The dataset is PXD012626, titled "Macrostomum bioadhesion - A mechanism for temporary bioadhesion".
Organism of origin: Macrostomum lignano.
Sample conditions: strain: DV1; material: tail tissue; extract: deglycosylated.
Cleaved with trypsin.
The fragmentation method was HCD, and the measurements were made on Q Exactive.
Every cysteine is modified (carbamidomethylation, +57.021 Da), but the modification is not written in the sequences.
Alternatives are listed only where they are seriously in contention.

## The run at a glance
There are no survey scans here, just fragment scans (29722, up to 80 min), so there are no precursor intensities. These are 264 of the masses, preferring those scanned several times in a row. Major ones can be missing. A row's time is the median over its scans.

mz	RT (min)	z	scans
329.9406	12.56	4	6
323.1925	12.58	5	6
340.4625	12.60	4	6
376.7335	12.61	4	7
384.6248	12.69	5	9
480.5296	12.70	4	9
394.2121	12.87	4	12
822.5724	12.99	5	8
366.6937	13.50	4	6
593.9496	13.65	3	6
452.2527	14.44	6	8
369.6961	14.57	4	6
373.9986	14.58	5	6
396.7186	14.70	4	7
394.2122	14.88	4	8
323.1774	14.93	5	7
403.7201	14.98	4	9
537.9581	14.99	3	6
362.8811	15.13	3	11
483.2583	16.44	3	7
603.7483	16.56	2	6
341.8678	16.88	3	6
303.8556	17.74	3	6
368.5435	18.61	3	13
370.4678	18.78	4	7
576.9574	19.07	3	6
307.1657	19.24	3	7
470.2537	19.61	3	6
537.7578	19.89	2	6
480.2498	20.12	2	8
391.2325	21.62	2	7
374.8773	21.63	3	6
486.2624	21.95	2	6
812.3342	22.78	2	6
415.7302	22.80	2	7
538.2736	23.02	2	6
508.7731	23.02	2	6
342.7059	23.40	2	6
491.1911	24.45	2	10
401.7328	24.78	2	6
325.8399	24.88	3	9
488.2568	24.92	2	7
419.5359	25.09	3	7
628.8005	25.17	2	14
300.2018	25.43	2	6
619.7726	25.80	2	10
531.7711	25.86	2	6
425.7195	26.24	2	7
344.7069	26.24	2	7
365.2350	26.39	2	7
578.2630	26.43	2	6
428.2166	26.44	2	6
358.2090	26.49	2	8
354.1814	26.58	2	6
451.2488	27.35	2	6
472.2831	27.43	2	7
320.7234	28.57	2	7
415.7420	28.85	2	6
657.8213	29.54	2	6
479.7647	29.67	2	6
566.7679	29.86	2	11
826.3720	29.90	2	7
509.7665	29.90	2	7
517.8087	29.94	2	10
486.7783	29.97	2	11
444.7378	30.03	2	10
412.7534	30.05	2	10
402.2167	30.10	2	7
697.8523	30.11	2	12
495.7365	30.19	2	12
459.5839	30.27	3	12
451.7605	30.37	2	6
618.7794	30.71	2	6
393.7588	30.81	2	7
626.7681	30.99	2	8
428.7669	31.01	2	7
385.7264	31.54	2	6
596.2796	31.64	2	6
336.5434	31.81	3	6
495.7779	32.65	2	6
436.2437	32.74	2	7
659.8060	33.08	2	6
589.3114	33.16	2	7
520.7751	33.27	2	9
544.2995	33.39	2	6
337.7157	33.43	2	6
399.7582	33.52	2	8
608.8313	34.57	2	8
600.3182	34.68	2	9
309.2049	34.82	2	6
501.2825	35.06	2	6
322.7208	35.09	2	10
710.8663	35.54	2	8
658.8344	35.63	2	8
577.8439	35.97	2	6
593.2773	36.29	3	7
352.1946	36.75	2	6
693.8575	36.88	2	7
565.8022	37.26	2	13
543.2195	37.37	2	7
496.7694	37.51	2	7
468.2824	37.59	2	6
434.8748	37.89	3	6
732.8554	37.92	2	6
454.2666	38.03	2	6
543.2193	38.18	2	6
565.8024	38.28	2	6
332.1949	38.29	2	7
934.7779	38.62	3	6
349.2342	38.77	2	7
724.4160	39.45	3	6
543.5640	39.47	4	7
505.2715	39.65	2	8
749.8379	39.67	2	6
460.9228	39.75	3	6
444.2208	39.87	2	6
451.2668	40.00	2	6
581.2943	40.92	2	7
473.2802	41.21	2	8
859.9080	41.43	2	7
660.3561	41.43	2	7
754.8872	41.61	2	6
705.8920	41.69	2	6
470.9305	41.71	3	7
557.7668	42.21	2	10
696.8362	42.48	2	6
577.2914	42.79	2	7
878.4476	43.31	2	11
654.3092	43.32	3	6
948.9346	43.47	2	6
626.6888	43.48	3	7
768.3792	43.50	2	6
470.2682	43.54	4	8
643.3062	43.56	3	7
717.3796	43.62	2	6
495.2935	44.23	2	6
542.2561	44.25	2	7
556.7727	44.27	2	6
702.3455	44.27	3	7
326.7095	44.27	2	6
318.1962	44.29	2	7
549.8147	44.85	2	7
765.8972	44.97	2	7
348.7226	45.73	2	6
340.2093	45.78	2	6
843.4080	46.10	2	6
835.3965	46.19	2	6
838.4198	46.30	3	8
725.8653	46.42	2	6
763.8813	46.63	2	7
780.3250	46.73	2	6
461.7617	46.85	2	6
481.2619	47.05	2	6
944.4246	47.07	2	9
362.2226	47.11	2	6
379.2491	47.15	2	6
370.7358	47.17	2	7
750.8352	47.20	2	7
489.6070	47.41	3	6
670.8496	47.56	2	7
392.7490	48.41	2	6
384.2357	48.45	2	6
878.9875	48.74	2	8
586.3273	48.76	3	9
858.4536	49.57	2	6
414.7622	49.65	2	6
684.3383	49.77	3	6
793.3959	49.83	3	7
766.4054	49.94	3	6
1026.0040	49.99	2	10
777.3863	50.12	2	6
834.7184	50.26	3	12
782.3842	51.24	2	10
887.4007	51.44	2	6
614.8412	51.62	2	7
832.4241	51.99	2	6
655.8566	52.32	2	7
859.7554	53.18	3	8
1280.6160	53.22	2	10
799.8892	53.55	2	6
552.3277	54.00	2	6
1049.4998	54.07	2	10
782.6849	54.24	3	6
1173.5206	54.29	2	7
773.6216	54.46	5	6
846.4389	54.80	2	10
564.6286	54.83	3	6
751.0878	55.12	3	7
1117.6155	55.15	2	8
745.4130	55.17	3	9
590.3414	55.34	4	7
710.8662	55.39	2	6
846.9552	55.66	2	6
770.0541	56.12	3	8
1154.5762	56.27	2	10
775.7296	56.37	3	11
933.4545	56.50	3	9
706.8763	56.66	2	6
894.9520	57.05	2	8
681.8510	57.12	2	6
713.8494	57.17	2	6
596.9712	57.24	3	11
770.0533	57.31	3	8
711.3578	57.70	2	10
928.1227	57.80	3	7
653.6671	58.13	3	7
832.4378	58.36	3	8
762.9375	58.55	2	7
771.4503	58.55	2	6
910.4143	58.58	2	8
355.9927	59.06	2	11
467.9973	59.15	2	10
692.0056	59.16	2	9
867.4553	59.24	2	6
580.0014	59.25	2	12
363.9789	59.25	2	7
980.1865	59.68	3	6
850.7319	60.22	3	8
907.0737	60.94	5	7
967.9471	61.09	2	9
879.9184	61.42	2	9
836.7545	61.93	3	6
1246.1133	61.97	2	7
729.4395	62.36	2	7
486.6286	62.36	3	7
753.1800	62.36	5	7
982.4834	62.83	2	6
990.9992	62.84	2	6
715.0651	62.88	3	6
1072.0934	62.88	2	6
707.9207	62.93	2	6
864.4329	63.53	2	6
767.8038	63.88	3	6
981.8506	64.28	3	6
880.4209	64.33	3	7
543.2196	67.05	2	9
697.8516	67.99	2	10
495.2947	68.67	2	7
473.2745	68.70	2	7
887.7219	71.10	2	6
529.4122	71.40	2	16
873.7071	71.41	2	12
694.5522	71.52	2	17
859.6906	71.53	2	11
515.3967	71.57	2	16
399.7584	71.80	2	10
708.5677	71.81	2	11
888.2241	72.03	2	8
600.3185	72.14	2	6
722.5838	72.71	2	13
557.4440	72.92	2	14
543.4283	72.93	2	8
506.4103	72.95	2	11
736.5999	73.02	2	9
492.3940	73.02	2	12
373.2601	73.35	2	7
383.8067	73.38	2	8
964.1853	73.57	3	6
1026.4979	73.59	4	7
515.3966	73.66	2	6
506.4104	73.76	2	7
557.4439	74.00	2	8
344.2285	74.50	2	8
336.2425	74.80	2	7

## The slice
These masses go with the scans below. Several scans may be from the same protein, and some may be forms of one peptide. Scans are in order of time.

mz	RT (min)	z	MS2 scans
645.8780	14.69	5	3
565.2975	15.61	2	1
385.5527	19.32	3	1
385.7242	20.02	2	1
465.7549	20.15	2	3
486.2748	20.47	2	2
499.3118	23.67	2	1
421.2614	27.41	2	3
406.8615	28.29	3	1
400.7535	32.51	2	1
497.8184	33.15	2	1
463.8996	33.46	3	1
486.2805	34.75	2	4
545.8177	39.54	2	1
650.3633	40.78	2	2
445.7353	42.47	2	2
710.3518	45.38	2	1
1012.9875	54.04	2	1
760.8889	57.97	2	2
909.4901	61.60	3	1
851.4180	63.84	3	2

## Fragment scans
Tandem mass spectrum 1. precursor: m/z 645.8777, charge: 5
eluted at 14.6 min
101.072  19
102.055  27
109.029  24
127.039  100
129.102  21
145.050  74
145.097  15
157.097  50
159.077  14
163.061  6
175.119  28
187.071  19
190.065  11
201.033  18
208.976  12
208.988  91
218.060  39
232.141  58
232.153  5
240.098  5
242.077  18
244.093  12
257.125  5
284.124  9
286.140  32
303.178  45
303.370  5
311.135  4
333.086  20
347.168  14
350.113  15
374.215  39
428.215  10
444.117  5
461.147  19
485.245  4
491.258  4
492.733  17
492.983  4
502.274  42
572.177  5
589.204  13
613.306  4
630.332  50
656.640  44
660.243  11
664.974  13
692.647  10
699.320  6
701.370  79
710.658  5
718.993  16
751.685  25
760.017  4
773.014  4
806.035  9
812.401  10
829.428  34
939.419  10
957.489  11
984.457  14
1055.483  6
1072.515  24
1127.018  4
Peptide: none found

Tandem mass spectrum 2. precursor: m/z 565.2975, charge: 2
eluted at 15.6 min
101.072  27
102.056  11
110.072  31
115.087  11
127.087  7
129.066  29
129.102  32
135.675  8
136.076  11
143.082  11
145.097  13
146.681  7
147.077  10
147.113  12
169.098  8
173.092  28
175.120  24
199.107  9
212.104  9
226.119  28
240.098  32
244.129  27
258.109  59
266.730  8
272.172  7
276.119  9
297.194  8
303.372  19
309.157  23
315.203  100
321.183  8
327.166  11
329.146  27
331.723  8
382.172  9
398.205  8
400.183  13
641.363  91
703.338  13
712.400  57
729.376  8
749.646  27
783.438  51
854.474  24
Peptide: SSTAAAPTQPAK (prob. 99%)
Annotated peaks:
315.203 → y3
641.363 → y6
258.109 → b3-H2O
712.400 → y7
783.438 → y8
129.102 → y1-H2O
226.119 → internal QP
173.092 → internal TA
329.146 → b4-H2O
244.129 → internal TAA
101.072 → immonium Q
854.474 → y9
309.157 → internal PTQ-H2O
400.183 → b5-H2O
145.097 → internal TA-CO
147.113 → y1
143.082 → internal AA
327.166 → internal PTQ
115.087 → internal AA-CO
147.077 → a2
276.119 → b3
199.107 → internal PT
169.098 → internal AP
398.205 → internal APTQ
297.194 → y3-H2O
321.183 → y6^2

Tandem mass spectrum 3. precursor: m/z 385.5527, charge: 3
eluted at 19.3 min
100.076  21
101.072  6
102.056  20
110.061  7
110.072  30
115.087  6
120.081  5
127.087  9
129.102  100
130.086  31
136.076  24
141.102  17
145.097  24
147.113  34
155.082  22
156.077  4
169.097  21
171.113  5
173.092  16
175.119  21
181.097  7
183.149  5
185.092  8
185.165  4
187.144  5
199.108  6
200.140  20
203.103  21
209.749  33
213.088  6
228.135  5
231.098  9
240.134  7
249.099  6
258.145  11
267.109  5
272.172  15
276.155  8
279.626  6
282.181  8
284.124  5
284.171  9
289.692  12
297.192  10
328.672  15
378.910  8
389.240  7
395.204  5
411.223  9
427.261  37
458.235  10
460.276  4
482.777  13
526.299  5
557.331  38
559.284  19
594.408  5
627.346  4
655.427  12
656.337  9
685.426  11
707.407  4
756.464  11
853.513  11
Peptide: ATEPAKPALEK (prob. 99%)
Annotated peaks:
129.102 → y1-H2O
557.331 → y5
427.261 → y8^2
147.113 → y1
130.086 → y1-NH3
145.097 → a2
155.082 → b2-H2O
102.056 → immonium E
173.092 → b2
482.777 → y9-H2O^2
853.513 → y8
756.464 → y7
258.145 → y2-H2O
685.426 → y6
297.192 → internal PAK
411.223 → internal PALE
282.181 → internal PAL
276.155 → y2
389.240 → y3
284.124 → b3-H2O
460.276 → y4

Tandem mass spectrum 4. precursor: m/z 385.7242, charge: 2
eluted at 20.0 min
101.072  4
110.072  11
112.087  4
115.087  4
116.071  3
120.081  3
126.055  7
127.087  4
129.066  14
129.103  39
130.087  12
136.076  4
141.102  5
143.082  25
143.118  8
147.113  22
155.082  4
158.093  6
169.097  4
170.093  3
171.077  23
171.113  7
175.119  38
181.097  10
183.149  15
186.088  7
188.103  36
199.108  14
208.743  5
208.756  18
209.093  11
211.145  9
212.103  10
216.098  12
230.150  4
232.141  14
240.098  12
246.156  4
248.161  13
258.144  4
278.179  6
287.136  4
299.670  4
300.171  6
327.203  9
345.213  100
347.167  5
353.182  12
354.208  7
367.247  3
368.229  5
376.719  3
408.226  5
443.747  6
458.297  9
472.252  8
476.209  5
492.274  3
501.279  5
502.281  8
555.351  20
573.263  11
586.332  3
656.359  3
Peptide: NTPIPTK (prob. 90%)
Annotated peaks:
345.213 → y3
129.103 → y1-H2O
188.103 → a2
147.113 → y1
555.351 → y5
248.161 → y2
130.087 → y1-NH3
216.098 → b2
327.203 → y3-H2O
458.297 → y4
278.179 → y5^2
408.226 → b4-H2O
230.150 → y2-H2O
376.719 → precursor-H2O^2

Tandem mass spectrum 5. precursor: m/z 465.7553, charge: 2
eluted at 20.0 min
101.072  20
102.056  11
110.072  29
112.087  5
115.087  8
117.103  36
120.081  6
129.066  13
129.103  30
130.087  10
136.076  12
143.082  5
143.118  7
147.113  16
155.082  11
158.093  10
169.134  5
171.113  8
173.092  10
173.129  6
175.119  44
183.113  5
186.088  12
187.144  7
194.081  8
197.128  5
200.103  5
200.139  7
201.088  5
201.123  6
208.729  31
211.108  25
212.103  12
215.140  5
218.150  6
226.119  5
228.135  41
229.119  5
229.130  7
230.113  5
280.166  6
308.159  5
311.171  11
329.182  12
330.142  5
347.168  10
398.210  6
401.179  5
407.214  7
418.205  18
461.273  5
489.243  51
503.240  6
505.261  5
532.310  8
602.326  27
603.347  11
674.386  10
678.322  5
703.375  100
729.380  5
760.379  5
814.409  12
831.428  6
Peptide: GAGAAAAGSLGK (prob. 98%)
Annotated peaks:
129.103 → y1-H2O
101.072 → a2
147.113 → y1
129.066 → b2
186.088 → b3
329.182 → y8-NH3^2
603.347 → y7
130.087 → y1-NH3
674.386 → y8
158.093 → a3
532.310 → y6
461.273 → y5
Likely interfering peptide: VQTIAAGDR, 2+, precursor 465.75. Ions: y1 175.119, b2 228.135, y3 347.168, y4 418.205, y5 489.243, y6 602.326, y7 703.375, y8 831.428

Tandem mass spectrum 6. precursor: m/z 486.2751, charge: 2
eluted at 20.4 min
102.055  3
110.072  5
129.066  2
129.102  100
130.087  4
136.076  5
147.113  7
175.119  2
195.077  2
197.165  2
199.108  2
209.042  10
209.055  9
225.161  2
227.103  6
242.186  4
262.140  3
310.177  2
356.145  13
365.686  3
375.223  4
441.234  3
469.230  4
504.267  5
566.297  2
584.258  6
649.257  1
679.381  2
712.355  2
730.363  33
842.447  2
Peptide: LKPEEIDK (prob. 99%)
Annotated peaks:
129.102 → y1-H2O
730.363 → y6
356.145 → internal PEE
147.113 → y1
584.258 → internal PEEID
504.267 → y4
469.230 → internal PEEI
242.186 → b2
130.087 → y1-NH3
375.223 → y3
262.140 → y2
365.686 → y6^2
102.055 → immonium E
225.161 → b2-NH3
712.355 → y6-H2O

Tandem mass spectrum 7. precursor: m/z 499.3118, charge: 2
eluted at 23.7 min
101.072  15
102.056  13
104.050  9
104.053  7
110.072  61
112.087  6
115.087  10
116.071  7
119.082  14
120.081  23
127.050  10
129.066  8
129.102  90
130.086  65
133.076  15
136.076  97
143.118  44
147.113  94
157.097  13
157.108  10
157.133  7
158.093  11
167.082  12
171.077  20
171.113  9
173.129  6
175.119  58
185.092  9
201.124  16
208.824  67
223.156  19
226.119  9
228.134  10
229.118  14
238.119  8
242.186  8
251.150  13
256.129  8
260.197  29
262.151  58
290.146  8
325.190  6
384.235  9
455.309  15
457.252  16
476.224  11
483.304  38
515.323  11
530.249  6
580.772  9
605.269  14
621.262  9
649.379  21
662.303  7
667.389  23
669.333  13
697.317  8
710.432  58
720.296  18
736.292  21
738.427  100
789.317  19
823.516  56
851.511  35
Peptide: RQVVPSALK (prob. 99%)
Annotated peaks:
738.427 → b7
147.113 → y1
129.102 → y1-H2O
130.086 → y1-NH3
710.432 → a7
823.516 → a8
483.304 → b4
851.511 → b8
260.197 → y2
667.389 → b6
649.379 → b6-H2O
201.124 → y4-NH3^2
101.072 → immonium Q
455.309 → a4
515.323 → y5
384.235 → b3
242.186 → y2-H2O
256.129 → internal PSA
238.119 → internal PSA-H2O
112.087 → immonium R-NH3
325.190 → b6-H2O^2

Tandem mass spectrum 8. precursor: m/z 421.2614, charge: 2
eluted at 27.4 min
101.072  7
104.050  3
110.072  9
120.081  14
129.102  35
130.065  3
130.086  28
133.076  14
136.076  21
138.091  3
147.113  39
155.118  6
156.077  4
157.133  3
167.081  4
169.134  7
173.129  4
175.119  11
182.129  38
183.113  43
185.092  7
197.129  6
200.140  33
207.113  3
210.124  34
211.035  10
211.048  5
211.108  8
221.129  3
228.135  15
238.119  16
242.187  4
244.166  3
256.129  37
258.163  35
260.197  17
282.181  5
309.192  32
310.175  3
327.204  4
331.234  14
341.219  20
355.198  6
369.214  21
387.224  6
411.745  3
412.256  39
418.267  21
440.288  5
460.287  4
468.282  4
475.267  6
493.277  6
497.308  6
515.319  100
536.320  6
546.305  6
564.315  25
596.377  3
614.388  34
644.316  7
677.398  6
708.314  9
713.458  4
Against scan 7, the neutral mass is about 156.10 Da lighter. Recurring here: scan 7's y1, y2 and y5. Moved by the same mass: that scan's b3 to 228.135 (b2 here), b4 to 327.204 (b3 here).
Peptide: QVVPSALK (prob. 99%)
Annotated peaks:
515.319 → y5
412.256 → precursor-H2O^2
147.113 → y1
256.129 → internal PSA
258.163 → y5^2
129.102 → y1-H2O
210.124 → b2-H2O
614.388 → y6
200.140 → a2
309.192 → b3-H2O
130.086 → y1-NH3
564.315 → b6-H2O
418.267 → y4
369.214 → internal PSAL
260.197 → y2
238.119 → internal PSA-H2O
228.135 → b2
331.234 → y3
211.108 → b2-NH3
169.134 → internal VP-CO
185.092 → internal PS
101.072 → a1
493.277 → b5-H2O
677.398 → b7-H2O
497.308 → y5-H2O
197.129 → internal VP
355.198 → internal VPSA
242.187 → y2-H2O
167.081 → internal PS-H2O
327.204 → b3
713.458 → y7
310.175 → b3-NH3
596.377 → y6-H2O

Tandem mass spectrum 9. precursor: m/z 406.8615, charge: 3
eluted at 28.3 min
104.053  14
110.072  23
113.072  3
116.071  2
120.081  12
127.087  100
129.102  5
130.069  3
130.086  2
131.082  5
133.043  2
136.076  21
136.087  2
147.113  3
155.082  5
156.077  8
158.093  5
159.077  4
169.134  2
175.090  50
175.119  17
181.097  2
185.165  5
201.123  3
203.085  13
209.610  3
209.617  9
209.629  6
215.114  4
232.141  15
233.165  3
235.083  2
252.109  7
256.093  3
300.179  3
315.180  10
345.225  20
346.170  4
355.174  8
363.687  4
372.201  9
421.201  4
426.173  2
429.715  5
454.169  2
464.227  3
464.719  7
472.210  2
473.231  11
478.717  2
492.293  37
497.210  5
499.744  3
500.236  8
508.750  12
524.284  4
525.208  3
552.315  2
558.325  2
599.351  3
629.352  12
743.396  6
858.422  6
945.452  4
Peptide: AMASDNHFLGR (prob. 99%)
Annotated peaks:
175.090 → a2
492.293 → y4
110.072 → immonium H
345.225 → y3
175.119 → y1
232.141 → y2
104.053 → immonium M
203.085 → b2
508.750 → y9^2
629.352 → y5
120.081 → immonium F
473.231 → y8^2
315.180 → y5^2
372.201 → y6^2
500.236 → y9-NH3^2
464.719 → y8-NH3^2
252.109 → internal NH
743.396 → y6
858.422 → y7
131.082 → internal AS-CO
158.093 → y1-NH3
429.715 → y7^2
363.687 → y6-NH3^2
945.452 → y8
159.077 → internal AS
421.201 → y7-NH3^2
215.114 → y2-NH3
499.744 → y9-H2O^2
464.227 → y8-H2O^2
454.169 → internal SDNH

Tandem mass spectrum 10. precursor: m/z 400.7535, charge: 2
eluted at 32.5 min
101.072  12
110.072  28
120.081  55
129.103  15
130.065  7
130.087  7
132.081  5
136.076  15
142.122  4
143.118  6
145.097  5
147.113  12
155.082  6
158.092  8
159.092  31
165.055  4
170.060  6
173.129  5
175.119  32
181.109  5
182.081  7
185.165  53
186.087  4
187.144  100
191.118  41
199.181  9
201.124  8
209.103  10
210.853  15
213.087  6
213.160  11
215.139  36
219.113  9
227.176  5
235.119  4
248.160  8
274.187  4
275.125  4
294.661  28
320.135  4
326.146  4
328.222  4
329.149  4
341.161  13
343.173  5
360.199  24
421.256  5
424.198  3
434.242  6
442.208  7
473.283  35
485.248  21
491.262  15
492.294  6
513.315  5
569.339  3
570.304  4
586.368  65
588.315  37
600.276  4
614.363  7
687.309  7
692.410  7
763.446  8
Peptide: TLLLGQR (prob. 90%)
Annotated peaks:
187.144 → a2
586.368 → y5
215.139 → b2
473.283 → y4
175.119 → y1
360.199 → y3
101.072 → immonium Q
158.092 → y1-NH3
343.173 → y3-NH3
328.222 → b3
569.339 → y5-NH3

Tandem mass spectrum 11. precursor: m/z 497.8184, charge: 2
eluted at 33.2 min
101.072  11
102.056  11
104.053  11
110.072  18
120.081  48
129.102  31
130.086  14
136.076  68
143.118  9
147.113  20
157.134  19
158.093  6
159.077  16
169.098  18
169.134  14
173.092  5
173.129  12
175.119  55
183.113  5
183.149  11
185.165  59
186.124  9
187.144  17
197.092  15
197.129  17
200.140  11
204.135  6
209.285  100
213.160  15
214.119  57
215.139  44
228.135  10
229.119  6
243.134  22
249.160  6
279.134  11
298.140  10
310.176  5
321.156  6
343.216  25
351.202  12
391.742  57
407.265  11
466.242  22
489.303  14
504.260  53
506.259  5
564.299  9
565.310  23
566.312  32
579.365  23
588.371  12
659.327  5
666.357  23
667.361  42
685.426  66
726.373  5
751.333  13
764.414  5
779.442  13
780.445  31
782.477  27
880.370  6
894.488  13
Peptide: LVPPVIQTK (prob. 99%)
Annotated peaks:
685.426 → y6
185.165 → a2
391.742 → y7^2
129.102 → y1-H2O
782.477 → y7
343.216 → y6^2
147.113 → y1
213.160 → b2
489.303 → y4
130.086 → y1-NH3
588.371 → y5
101.072 → immonium Q
407.265 → b4
Likely interfering peptide: VNLTVGAYR, 2+, precursor 496.78. Ions: y1 175.119, b2 214.119, y4 466.242, y5 565.310, y6 666.357, y7 779.442

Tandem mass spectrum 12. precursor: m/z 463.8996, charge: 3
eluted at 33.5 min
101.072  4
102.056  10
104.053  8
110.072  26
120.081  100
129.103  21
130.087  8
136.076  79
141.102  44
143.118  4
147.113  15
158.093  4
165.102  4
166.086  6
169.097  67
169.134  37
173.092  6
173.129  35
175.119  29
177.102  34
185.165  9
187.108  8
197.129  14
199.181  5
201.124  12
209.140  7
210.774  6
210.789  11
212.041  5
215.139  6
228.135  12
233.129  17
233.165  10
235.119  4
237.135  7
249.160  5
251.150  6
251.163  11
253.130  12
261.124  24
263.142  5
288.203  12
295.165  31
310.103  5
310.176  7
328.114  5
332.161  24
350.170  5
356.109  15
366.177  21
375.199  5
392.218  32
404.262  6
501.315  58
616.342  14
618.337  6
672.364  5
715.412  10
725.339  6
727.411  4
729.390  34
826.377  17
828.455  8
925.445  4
Peptide: VDIHVPNSSMYK (prob. 90%)
Annotated peaks:
136.076 → immonium Y
110.072 → immonium H
129.103 → y1-H2O
233.129 → b4^2
826.377 → y7
147.113 → y1
104.053 → immonium M
130.087 → y1-NH3
187.108 → a2
310.176 → y2
925.445 → y8

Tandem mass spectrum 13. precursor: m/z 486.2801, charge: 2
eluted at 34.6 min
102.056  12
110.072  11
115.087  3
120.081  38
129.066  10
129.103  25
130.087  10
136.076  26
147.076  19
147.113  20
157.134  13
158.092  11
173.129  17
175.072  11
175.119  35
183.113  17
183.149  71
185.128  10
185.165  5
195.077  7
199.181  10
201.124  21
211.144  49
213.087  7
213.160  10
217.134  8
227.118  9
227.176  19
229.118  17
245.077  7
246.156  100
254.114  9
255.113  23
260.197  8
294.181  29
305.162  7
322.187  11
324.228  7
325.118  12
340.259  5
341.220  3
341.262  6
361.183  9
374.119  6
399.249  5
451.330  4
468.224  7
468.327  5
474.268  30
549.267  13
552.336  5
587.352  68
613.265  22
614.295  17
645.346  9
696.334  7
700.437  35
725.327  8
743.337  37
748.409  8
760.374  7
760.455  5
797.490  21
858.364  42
Peptide: SSPLIIDAR (prob. 99%)
Annotated peaks:
246.156 → y2
587.352 → y5
175.119 → y1
700.437 → y6
474.268 → y4
294.181 → y5^2
797.490 → y7
147.076 → a2
158.092 → y1-NH3
175.072 → b2
254.114 → b3-H2O
361.183 → y3
324.228 → internal PLI
399.249 → y7^2
552.336 → internal PLIID
340.259 → internal LII

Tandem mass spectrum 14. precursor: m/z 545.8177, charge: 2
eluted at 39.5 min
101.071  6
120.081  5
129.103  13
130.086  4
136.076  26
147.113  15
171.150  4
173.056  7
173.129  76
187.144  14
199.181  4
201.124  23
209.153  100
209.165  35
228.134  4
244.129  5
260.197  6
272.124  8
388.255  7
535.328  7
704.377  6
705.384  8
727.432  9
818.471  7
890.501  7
Peptide: TVQNLFLQK (prob. 80%); alternatively other (prob. 20%)
Annotated peaks:
173.129 → a2
201.124 → b2
147.113 → y1
129.103 → y1-H2O
388.255 → y3
890.501 → y7
535.328 → y4
101.071 → immonium Q
120.081 → immonium F
130.086 → y1-NH3

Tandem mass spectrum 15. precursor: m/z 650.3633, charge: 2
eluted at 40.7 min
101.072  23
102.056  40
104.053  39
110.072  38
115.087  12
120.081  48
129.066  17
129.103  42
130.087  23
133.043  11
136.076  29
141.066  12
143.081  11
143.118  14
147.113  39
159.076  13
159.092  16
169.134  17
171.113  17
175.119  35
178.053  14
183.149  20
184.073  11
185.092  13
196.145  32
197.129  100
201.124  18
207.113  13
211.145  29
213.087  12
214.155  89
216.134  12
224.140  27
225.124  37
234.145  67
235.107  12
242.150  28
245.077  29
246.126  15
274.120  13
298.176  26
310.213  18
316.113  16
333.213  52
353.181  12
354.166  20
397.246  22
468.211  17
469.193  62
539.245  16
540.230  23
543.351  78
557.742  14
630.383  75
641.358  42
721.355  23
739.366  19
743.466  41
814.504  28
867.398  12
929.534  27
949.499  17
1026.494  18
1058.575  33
Peptide: QLEDALSPIVSK (prob. 99%)
Annotated peaks:
214.155 → a2
543.351 → y5
630.383 → y6
234.145 → y2
469.193 → b4-NH3
333.213 → y3
129.103 → y1-H2O
641.358 → precursor-H2O^2
743.466 → y7
102.056 → immonium E
147.113 → y1
225.124 → b2-NH3
1058.575 → y10
211.145 → internal PI
245.077 → internal ED
814.504 → y8
242.150 → b2
224.140 → b2-H2O
929.534 → y9
298.176 → internal LSP
101.072 → a1
130.087 → y1-NH3
540.230 → b5-NH3
397.246 → internal SPIV
183.149 → internal PI-CO
354.166 → b3-NH3
739.366 → b7-H2O
201.124 → internal LS
310.213 → internal PIV
949.499 → b9-H2O
468.211 → b4-H2O
316.113 → internal EDA
539.245 → b5-H2O
185.092 → internal SP
216.134 → y2-H2O
353.181 → b3-H2O

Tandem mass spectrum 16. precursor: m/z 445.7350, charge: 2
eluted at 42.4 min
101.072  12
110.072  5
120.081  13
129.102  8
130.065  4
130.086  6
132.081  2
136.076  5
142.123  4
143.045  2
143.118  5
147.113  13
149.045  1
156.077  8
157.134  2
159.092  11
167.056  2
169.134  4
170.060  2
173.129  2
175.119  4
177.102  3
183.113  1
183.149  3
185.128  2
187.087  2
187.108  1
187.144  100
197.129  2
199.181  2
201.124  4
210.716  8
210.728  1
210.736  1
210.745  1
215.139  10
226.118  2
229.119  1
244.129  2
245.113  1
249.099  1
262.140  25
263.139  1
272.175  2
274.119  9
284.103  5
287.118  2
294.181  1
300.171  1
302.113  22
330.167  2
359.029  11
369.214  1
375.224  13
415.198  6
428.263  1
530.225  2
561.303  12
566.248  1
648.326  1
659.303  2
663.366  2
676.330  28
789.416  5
Peptide: TLDWLDK (prob. 99%)
Annotated peaks:
187.144 → a2
676.330 → y5
262.140 → y2
302.113 → internal DW
375.224 → y3
147.113 → y1
561.303 → y4
159.092 → immonium W
215.139 → b2
274.119 → internal DW-CO
129.102 → y1-H2O
130.086 → y1-NH3
415.198 → internal LDW
789.416 → y6
201.124 → internal LD-CO
197.129 → b2-H2O
244.129 → y2-H2O
272.175 → internal WL-CO
330.167 → b3
530.225 → internal DWLD
659.303 → y5-NH3
245.113 → y2-NH3
229.119 → internal LD
300.171 → internal WL

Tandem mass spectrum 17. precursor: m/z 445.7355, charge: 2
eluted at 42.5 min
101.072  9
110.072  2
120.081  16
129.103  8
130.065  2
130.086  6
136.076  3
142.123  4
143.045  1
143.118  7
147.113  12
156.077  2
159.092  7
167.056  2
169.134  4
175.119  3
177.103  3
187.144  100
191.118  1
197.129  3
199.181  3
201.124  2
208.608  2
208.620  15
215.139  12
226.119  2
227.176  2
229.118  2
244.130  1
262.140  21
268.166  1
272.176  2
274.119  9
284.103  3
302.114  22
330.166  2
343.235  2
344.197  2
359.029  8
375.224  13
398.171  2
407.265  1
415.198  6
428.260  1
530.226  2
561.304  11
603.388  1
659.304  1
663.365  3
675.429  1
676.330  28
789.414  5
The same precursor as scan 16 and at about the same time. Recurring here: scan 16's b2, b3, y1, y2, y3, y4, y5 and y6.
Peptide: TLDWLDK (prob. 99%)
Annotated peaks:
187.144 → a2
676.330 → y5
302.114 → internal DW
262.140 → y2
375.224 → y3
147.113 → y1
215.139 → b2
561.304 → y4
274.119 → internal DW-CO
129.103 → y1-H2O
159.092 → immonium W
130.086 → y1-NH3
415.198 → internal LDW
789.414 → y6
197.129 → b2-H2O
201.124 → internal LD-CO
229.118 → internal LD
330.166 → b3
530.226 → internal DWLD
659.304 → y5-NH3
244.130 → y2-H2O

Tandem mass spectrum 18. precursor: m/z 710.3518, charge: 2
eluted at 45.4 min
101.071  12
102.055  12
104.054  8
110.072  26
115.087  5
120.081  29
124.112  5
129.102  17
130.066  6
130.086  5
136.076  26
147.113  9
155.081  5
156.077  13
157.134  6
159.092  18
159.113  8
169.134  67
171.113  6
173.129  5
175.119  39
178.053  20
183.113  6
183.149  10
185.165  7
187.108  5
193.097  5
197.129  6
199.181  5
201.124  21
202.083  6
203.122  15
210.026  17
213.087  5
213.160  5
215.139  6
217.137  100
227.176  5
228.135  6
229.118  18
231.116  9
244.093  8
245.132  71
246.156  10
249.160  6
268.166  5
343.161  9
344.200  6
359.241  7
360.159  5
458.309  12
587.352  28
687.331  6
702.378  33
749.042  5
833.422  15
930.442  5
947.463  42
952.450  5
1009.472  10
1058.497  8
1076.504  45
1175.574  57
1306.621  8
Peptide: IMVENMDEVLAR (prob. 99%)
Annotated peaks:
217.137 → a2
245.132 → b2
1175.574 → y10
1076.504 → y9
947.463 → y8
175.119 → y1
702.378 → y6
587.352 → y5
201.124 → internal VE-CO
229.118 → internal VE
203.122 → internal MV-CO
833.422 → y7
458.309 → y4
102.055 → immonium E
246.156 → y2
231.116 → internal MV
343.161 → internal VEN
104.054 → immonium M
1306.621 → y11
244.093 → internal EN
1058.497 → y9-H2O
359.241 → y3
185.165 → internal VL-CO
344.200 → b3
213.160 → internal VL
930.442 → y8-NH3
360.159 → internal MVE

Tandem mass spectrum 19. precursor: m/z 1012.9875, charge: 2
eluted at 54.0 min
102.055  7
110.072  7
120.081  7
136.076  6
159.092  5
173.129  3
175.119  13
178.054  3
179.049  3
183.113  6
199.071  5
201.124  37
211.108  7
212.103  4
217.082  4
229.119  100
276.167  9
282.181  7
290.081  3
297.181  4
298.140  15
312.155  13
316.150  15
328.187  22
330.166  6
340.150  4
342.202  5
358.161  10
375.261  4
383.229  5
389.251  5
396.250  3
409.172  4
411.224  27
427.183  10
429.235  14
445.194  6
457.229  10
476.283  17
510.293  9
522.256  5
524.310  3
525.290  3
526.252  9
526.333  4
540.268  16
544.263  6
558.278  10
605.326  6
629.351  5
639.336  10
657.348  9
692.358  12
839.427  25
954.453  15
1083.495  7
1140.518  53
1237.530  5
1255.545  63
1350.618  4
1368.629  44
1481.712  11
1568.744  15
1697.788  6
Peptide: VEVESLIDGEDFSESLTR (prob. 99%)
Annotated peaks:
229.119 → b2
1255.545 → y11
1140.518 → y10
1368.629 → y12
201.124 → a2
839.427 → y7
328.187 → b3
476.283 → y4
316.150 → internal VES
954.453 → y8
298.140 → internal VES-H2O
1568.744 → y14
429.235 → a4
312.155 → internal ESL-H2O
175.119 → y1
692.358 → y6
1481.712 → y13
639.336 → b6-H2O
457.229 → b4
358.161 → internal EVE
526.252 → b5-H2O
657.348 → b6
276.167 → y2
1083.495 → y9
120.081 → immonium F
211.108 → b2-H2O
102.055 → immonium E
445.194 → internal EVES
544.263 → b5
605.326 → y5
330.166 → internal ESL
1697.788 → y15
199.071 → internal ES-H2O
342.202 → internal LID
389.251 → y3
629.351 → a6
1237.530 → y11-H2O
217.082 → internal ES
1350.618 → y12-H2O
340.150 → internal EVE-H2O

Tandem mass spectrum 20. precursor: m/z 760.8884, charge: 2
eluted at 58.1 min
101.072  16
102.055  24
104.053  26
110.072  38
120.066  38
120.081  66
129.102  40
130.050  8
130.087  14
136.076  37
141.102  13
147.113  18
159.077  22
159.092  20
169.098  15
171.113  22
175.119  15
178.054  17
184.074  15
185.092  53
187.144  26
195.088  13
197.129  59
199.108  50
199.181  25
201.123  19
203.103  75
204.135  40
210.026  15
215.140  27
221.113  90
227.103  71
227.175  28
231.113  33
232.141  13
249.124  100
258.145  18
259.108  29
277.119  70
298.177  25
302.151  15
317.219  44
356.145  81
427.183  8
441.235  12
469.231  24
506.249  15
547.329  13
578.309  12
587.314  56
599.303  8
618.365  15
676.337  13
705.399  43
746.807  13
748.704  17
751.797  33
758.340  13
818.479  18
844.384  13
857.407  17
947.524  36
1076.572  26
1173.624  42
Peptide: EFAPEEISAMVLGK (prob. 99%)
Annotated peaks:
249.124 → a2
356.145 → internal PEE
277.119 → b2
120.081 → immonium F
587.314 → y11^2
317.219 → y3
705.399 → y7
1173.624 → y11
129.102 → y1-H2O
204.135 → y2
947.524 → y9
259.108 → b2-H2O
1076.572 → y10
104.053 → immonium M
102.055 → a1
469.231 → internal PEEI
147.113 → y1
818.479 → y8
302.151 → internal AMV
618.365 → y6
130.087 → y1-NH3
547.329 → y5
578.309 → y11-H2O^2
427.183 → internal APEE

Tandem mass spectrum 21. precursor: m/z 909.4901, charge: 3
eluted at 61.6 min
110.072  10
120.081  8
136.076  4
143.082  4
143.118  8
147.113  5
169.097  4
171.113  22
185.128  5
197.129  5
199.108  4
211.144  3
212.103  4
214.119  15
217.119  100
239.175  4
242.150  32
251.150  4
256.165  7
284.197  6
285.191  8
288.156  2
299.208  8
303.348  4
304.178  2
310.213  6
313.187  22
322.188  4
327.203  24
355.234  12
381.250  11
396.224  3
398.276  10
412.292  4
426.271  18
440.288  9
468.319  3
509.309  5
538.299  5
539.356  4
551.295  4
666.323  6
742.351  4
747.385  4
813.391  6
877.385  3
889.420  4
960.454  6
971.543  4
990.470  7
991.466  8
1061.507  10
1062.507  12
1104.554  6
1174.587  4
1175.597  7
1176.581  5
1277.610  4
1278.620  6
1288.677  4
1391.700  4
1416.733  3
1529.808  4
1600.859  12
Peptide: unassigned

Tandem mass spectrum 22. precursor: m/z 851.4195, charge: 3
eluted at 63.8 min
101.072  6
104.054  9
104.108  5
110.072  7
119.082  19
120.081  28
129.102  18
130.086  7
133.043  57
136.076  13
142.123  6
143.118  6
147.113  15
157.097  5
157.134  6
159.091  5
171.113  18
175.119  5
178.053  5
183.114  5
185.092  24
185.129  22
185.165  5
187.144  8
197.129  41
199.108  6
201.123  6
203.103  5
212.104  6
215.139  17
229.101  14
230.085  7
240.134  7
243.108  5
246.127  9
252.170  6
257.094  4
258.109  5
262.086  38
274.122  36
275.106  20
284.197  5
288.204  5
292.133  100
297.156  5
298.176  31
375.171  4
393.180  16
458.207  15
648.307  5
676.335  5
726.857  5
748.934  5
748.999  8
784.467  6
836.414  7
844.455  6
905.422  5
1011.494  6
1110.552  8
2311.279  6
Peptide: unknown

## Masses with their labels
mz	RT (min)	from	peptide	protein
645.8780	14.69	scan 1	unlabelled	-
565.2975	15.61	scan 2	SSTAAAPTQPAK	Bromodomain-containing protein (A0A267EY51)
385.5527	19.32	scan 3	ATEPAKPALEK	Poly [ADP-ribose] polymerase (A0A1I8HKT8)
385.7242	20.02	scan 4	NTPIPTK	Endoplasmic reticulum chaperone BIP (A0A1I8IVM0)
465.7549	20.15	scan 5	GAGAAAAGSLGK	Bromodomain-containing protein (A0A267EY51)
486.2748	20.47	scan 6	LKPEEIDK	Endoplasmic reticulum chaperone BIP (A0A1I8IVM0)
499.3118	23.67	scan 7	RQVVPSALK	Large ribosomal subunit protein uL13 (A0A1I8IJI0)
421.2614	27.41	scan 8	QVVPSALK	Large ribosomal subunit protein uL13 (A0A1I8IJI0)
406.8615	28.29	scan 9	AMASDNHFLGR	Endoplasmic reticulum chaperone BIP (A0A1I8IVM0)
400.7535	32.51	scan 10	TLLLGQR	Large ribosomal subunit protein uL13 (A0A1I8IJI0)
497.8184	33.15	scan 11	LVPPVIQTK	Poly [ADP-ribose] polymerase (A0A1I8HKT8)
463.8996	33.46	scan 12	VDIHVPNSSMYK	Poly [ADP-ribose] polymerase (A0A1I8HKT8)
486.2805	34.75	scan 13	SSPLIIDAR	Large ribosomal subunit protein uL13 (A0A1I8IJI0)
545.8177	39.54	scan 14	TVQNLFLQK (uncertain)	Uncharacterized protein (A0A267EIS8), if the peptide is right
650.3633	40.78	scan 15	QLEDALSPIVSK	Endoplasmic reticulum chaperone BIP (A0A1I8IVM0)
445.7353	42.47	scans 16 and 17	TLDWLDK	Endoplasmic reticulum chaperone BIP (A0A1I8IVM0)
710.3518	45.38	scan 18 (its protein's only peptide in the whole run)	IMVENMDEVLAR	Longin domain-containing protein (A0A1I8INX8) (rests on one peptide)
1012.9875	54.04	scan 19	VEVESLIDGEDFSESLTR	Endoplasmic reticulum chaperone BIP (A0A1I8IVM0)
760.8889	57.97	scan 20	EFAPEEISAMVLGK	Endoplasmic reticulum chaperone BIP (A0A1I8IVM0)
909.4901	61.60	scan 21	unlabelled	-
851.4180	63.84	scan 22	unlabelled	-

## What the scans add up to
- Scans 2 and 5: 2 peptides of Bromodomain-containing protein (BOX15_Mlig011125g1, A0A267EY51). These scans cover residues 187-198 and 554-565 of its 749 residues.
- Scans 3, 11 and 12: 3 peptides of Poly [ADP-ribose] polymerase (A0A1I8HKT8). These scans cover residues 22-32, 63-74 and 282-290 of its 545 residues.
- Scans 4, 6, 9, 15, 16, 17, 19 and 20: 7 peptides of Endoplasmic reticulum chaperone BIP (A0A1I8IVM0). These scans cover residues 350-363, 519-536, 652-658, 683-693, 745-752, 813-819 and 834-845 of its 1155 residues.
- Scans 7, 8, 10 and 13: 4 peptides of Large ribosomal subunit protein uL13 (A0A1I8IJI0). These scans cover residues 185-193, 207-213 and 293-301 of its 378 residues.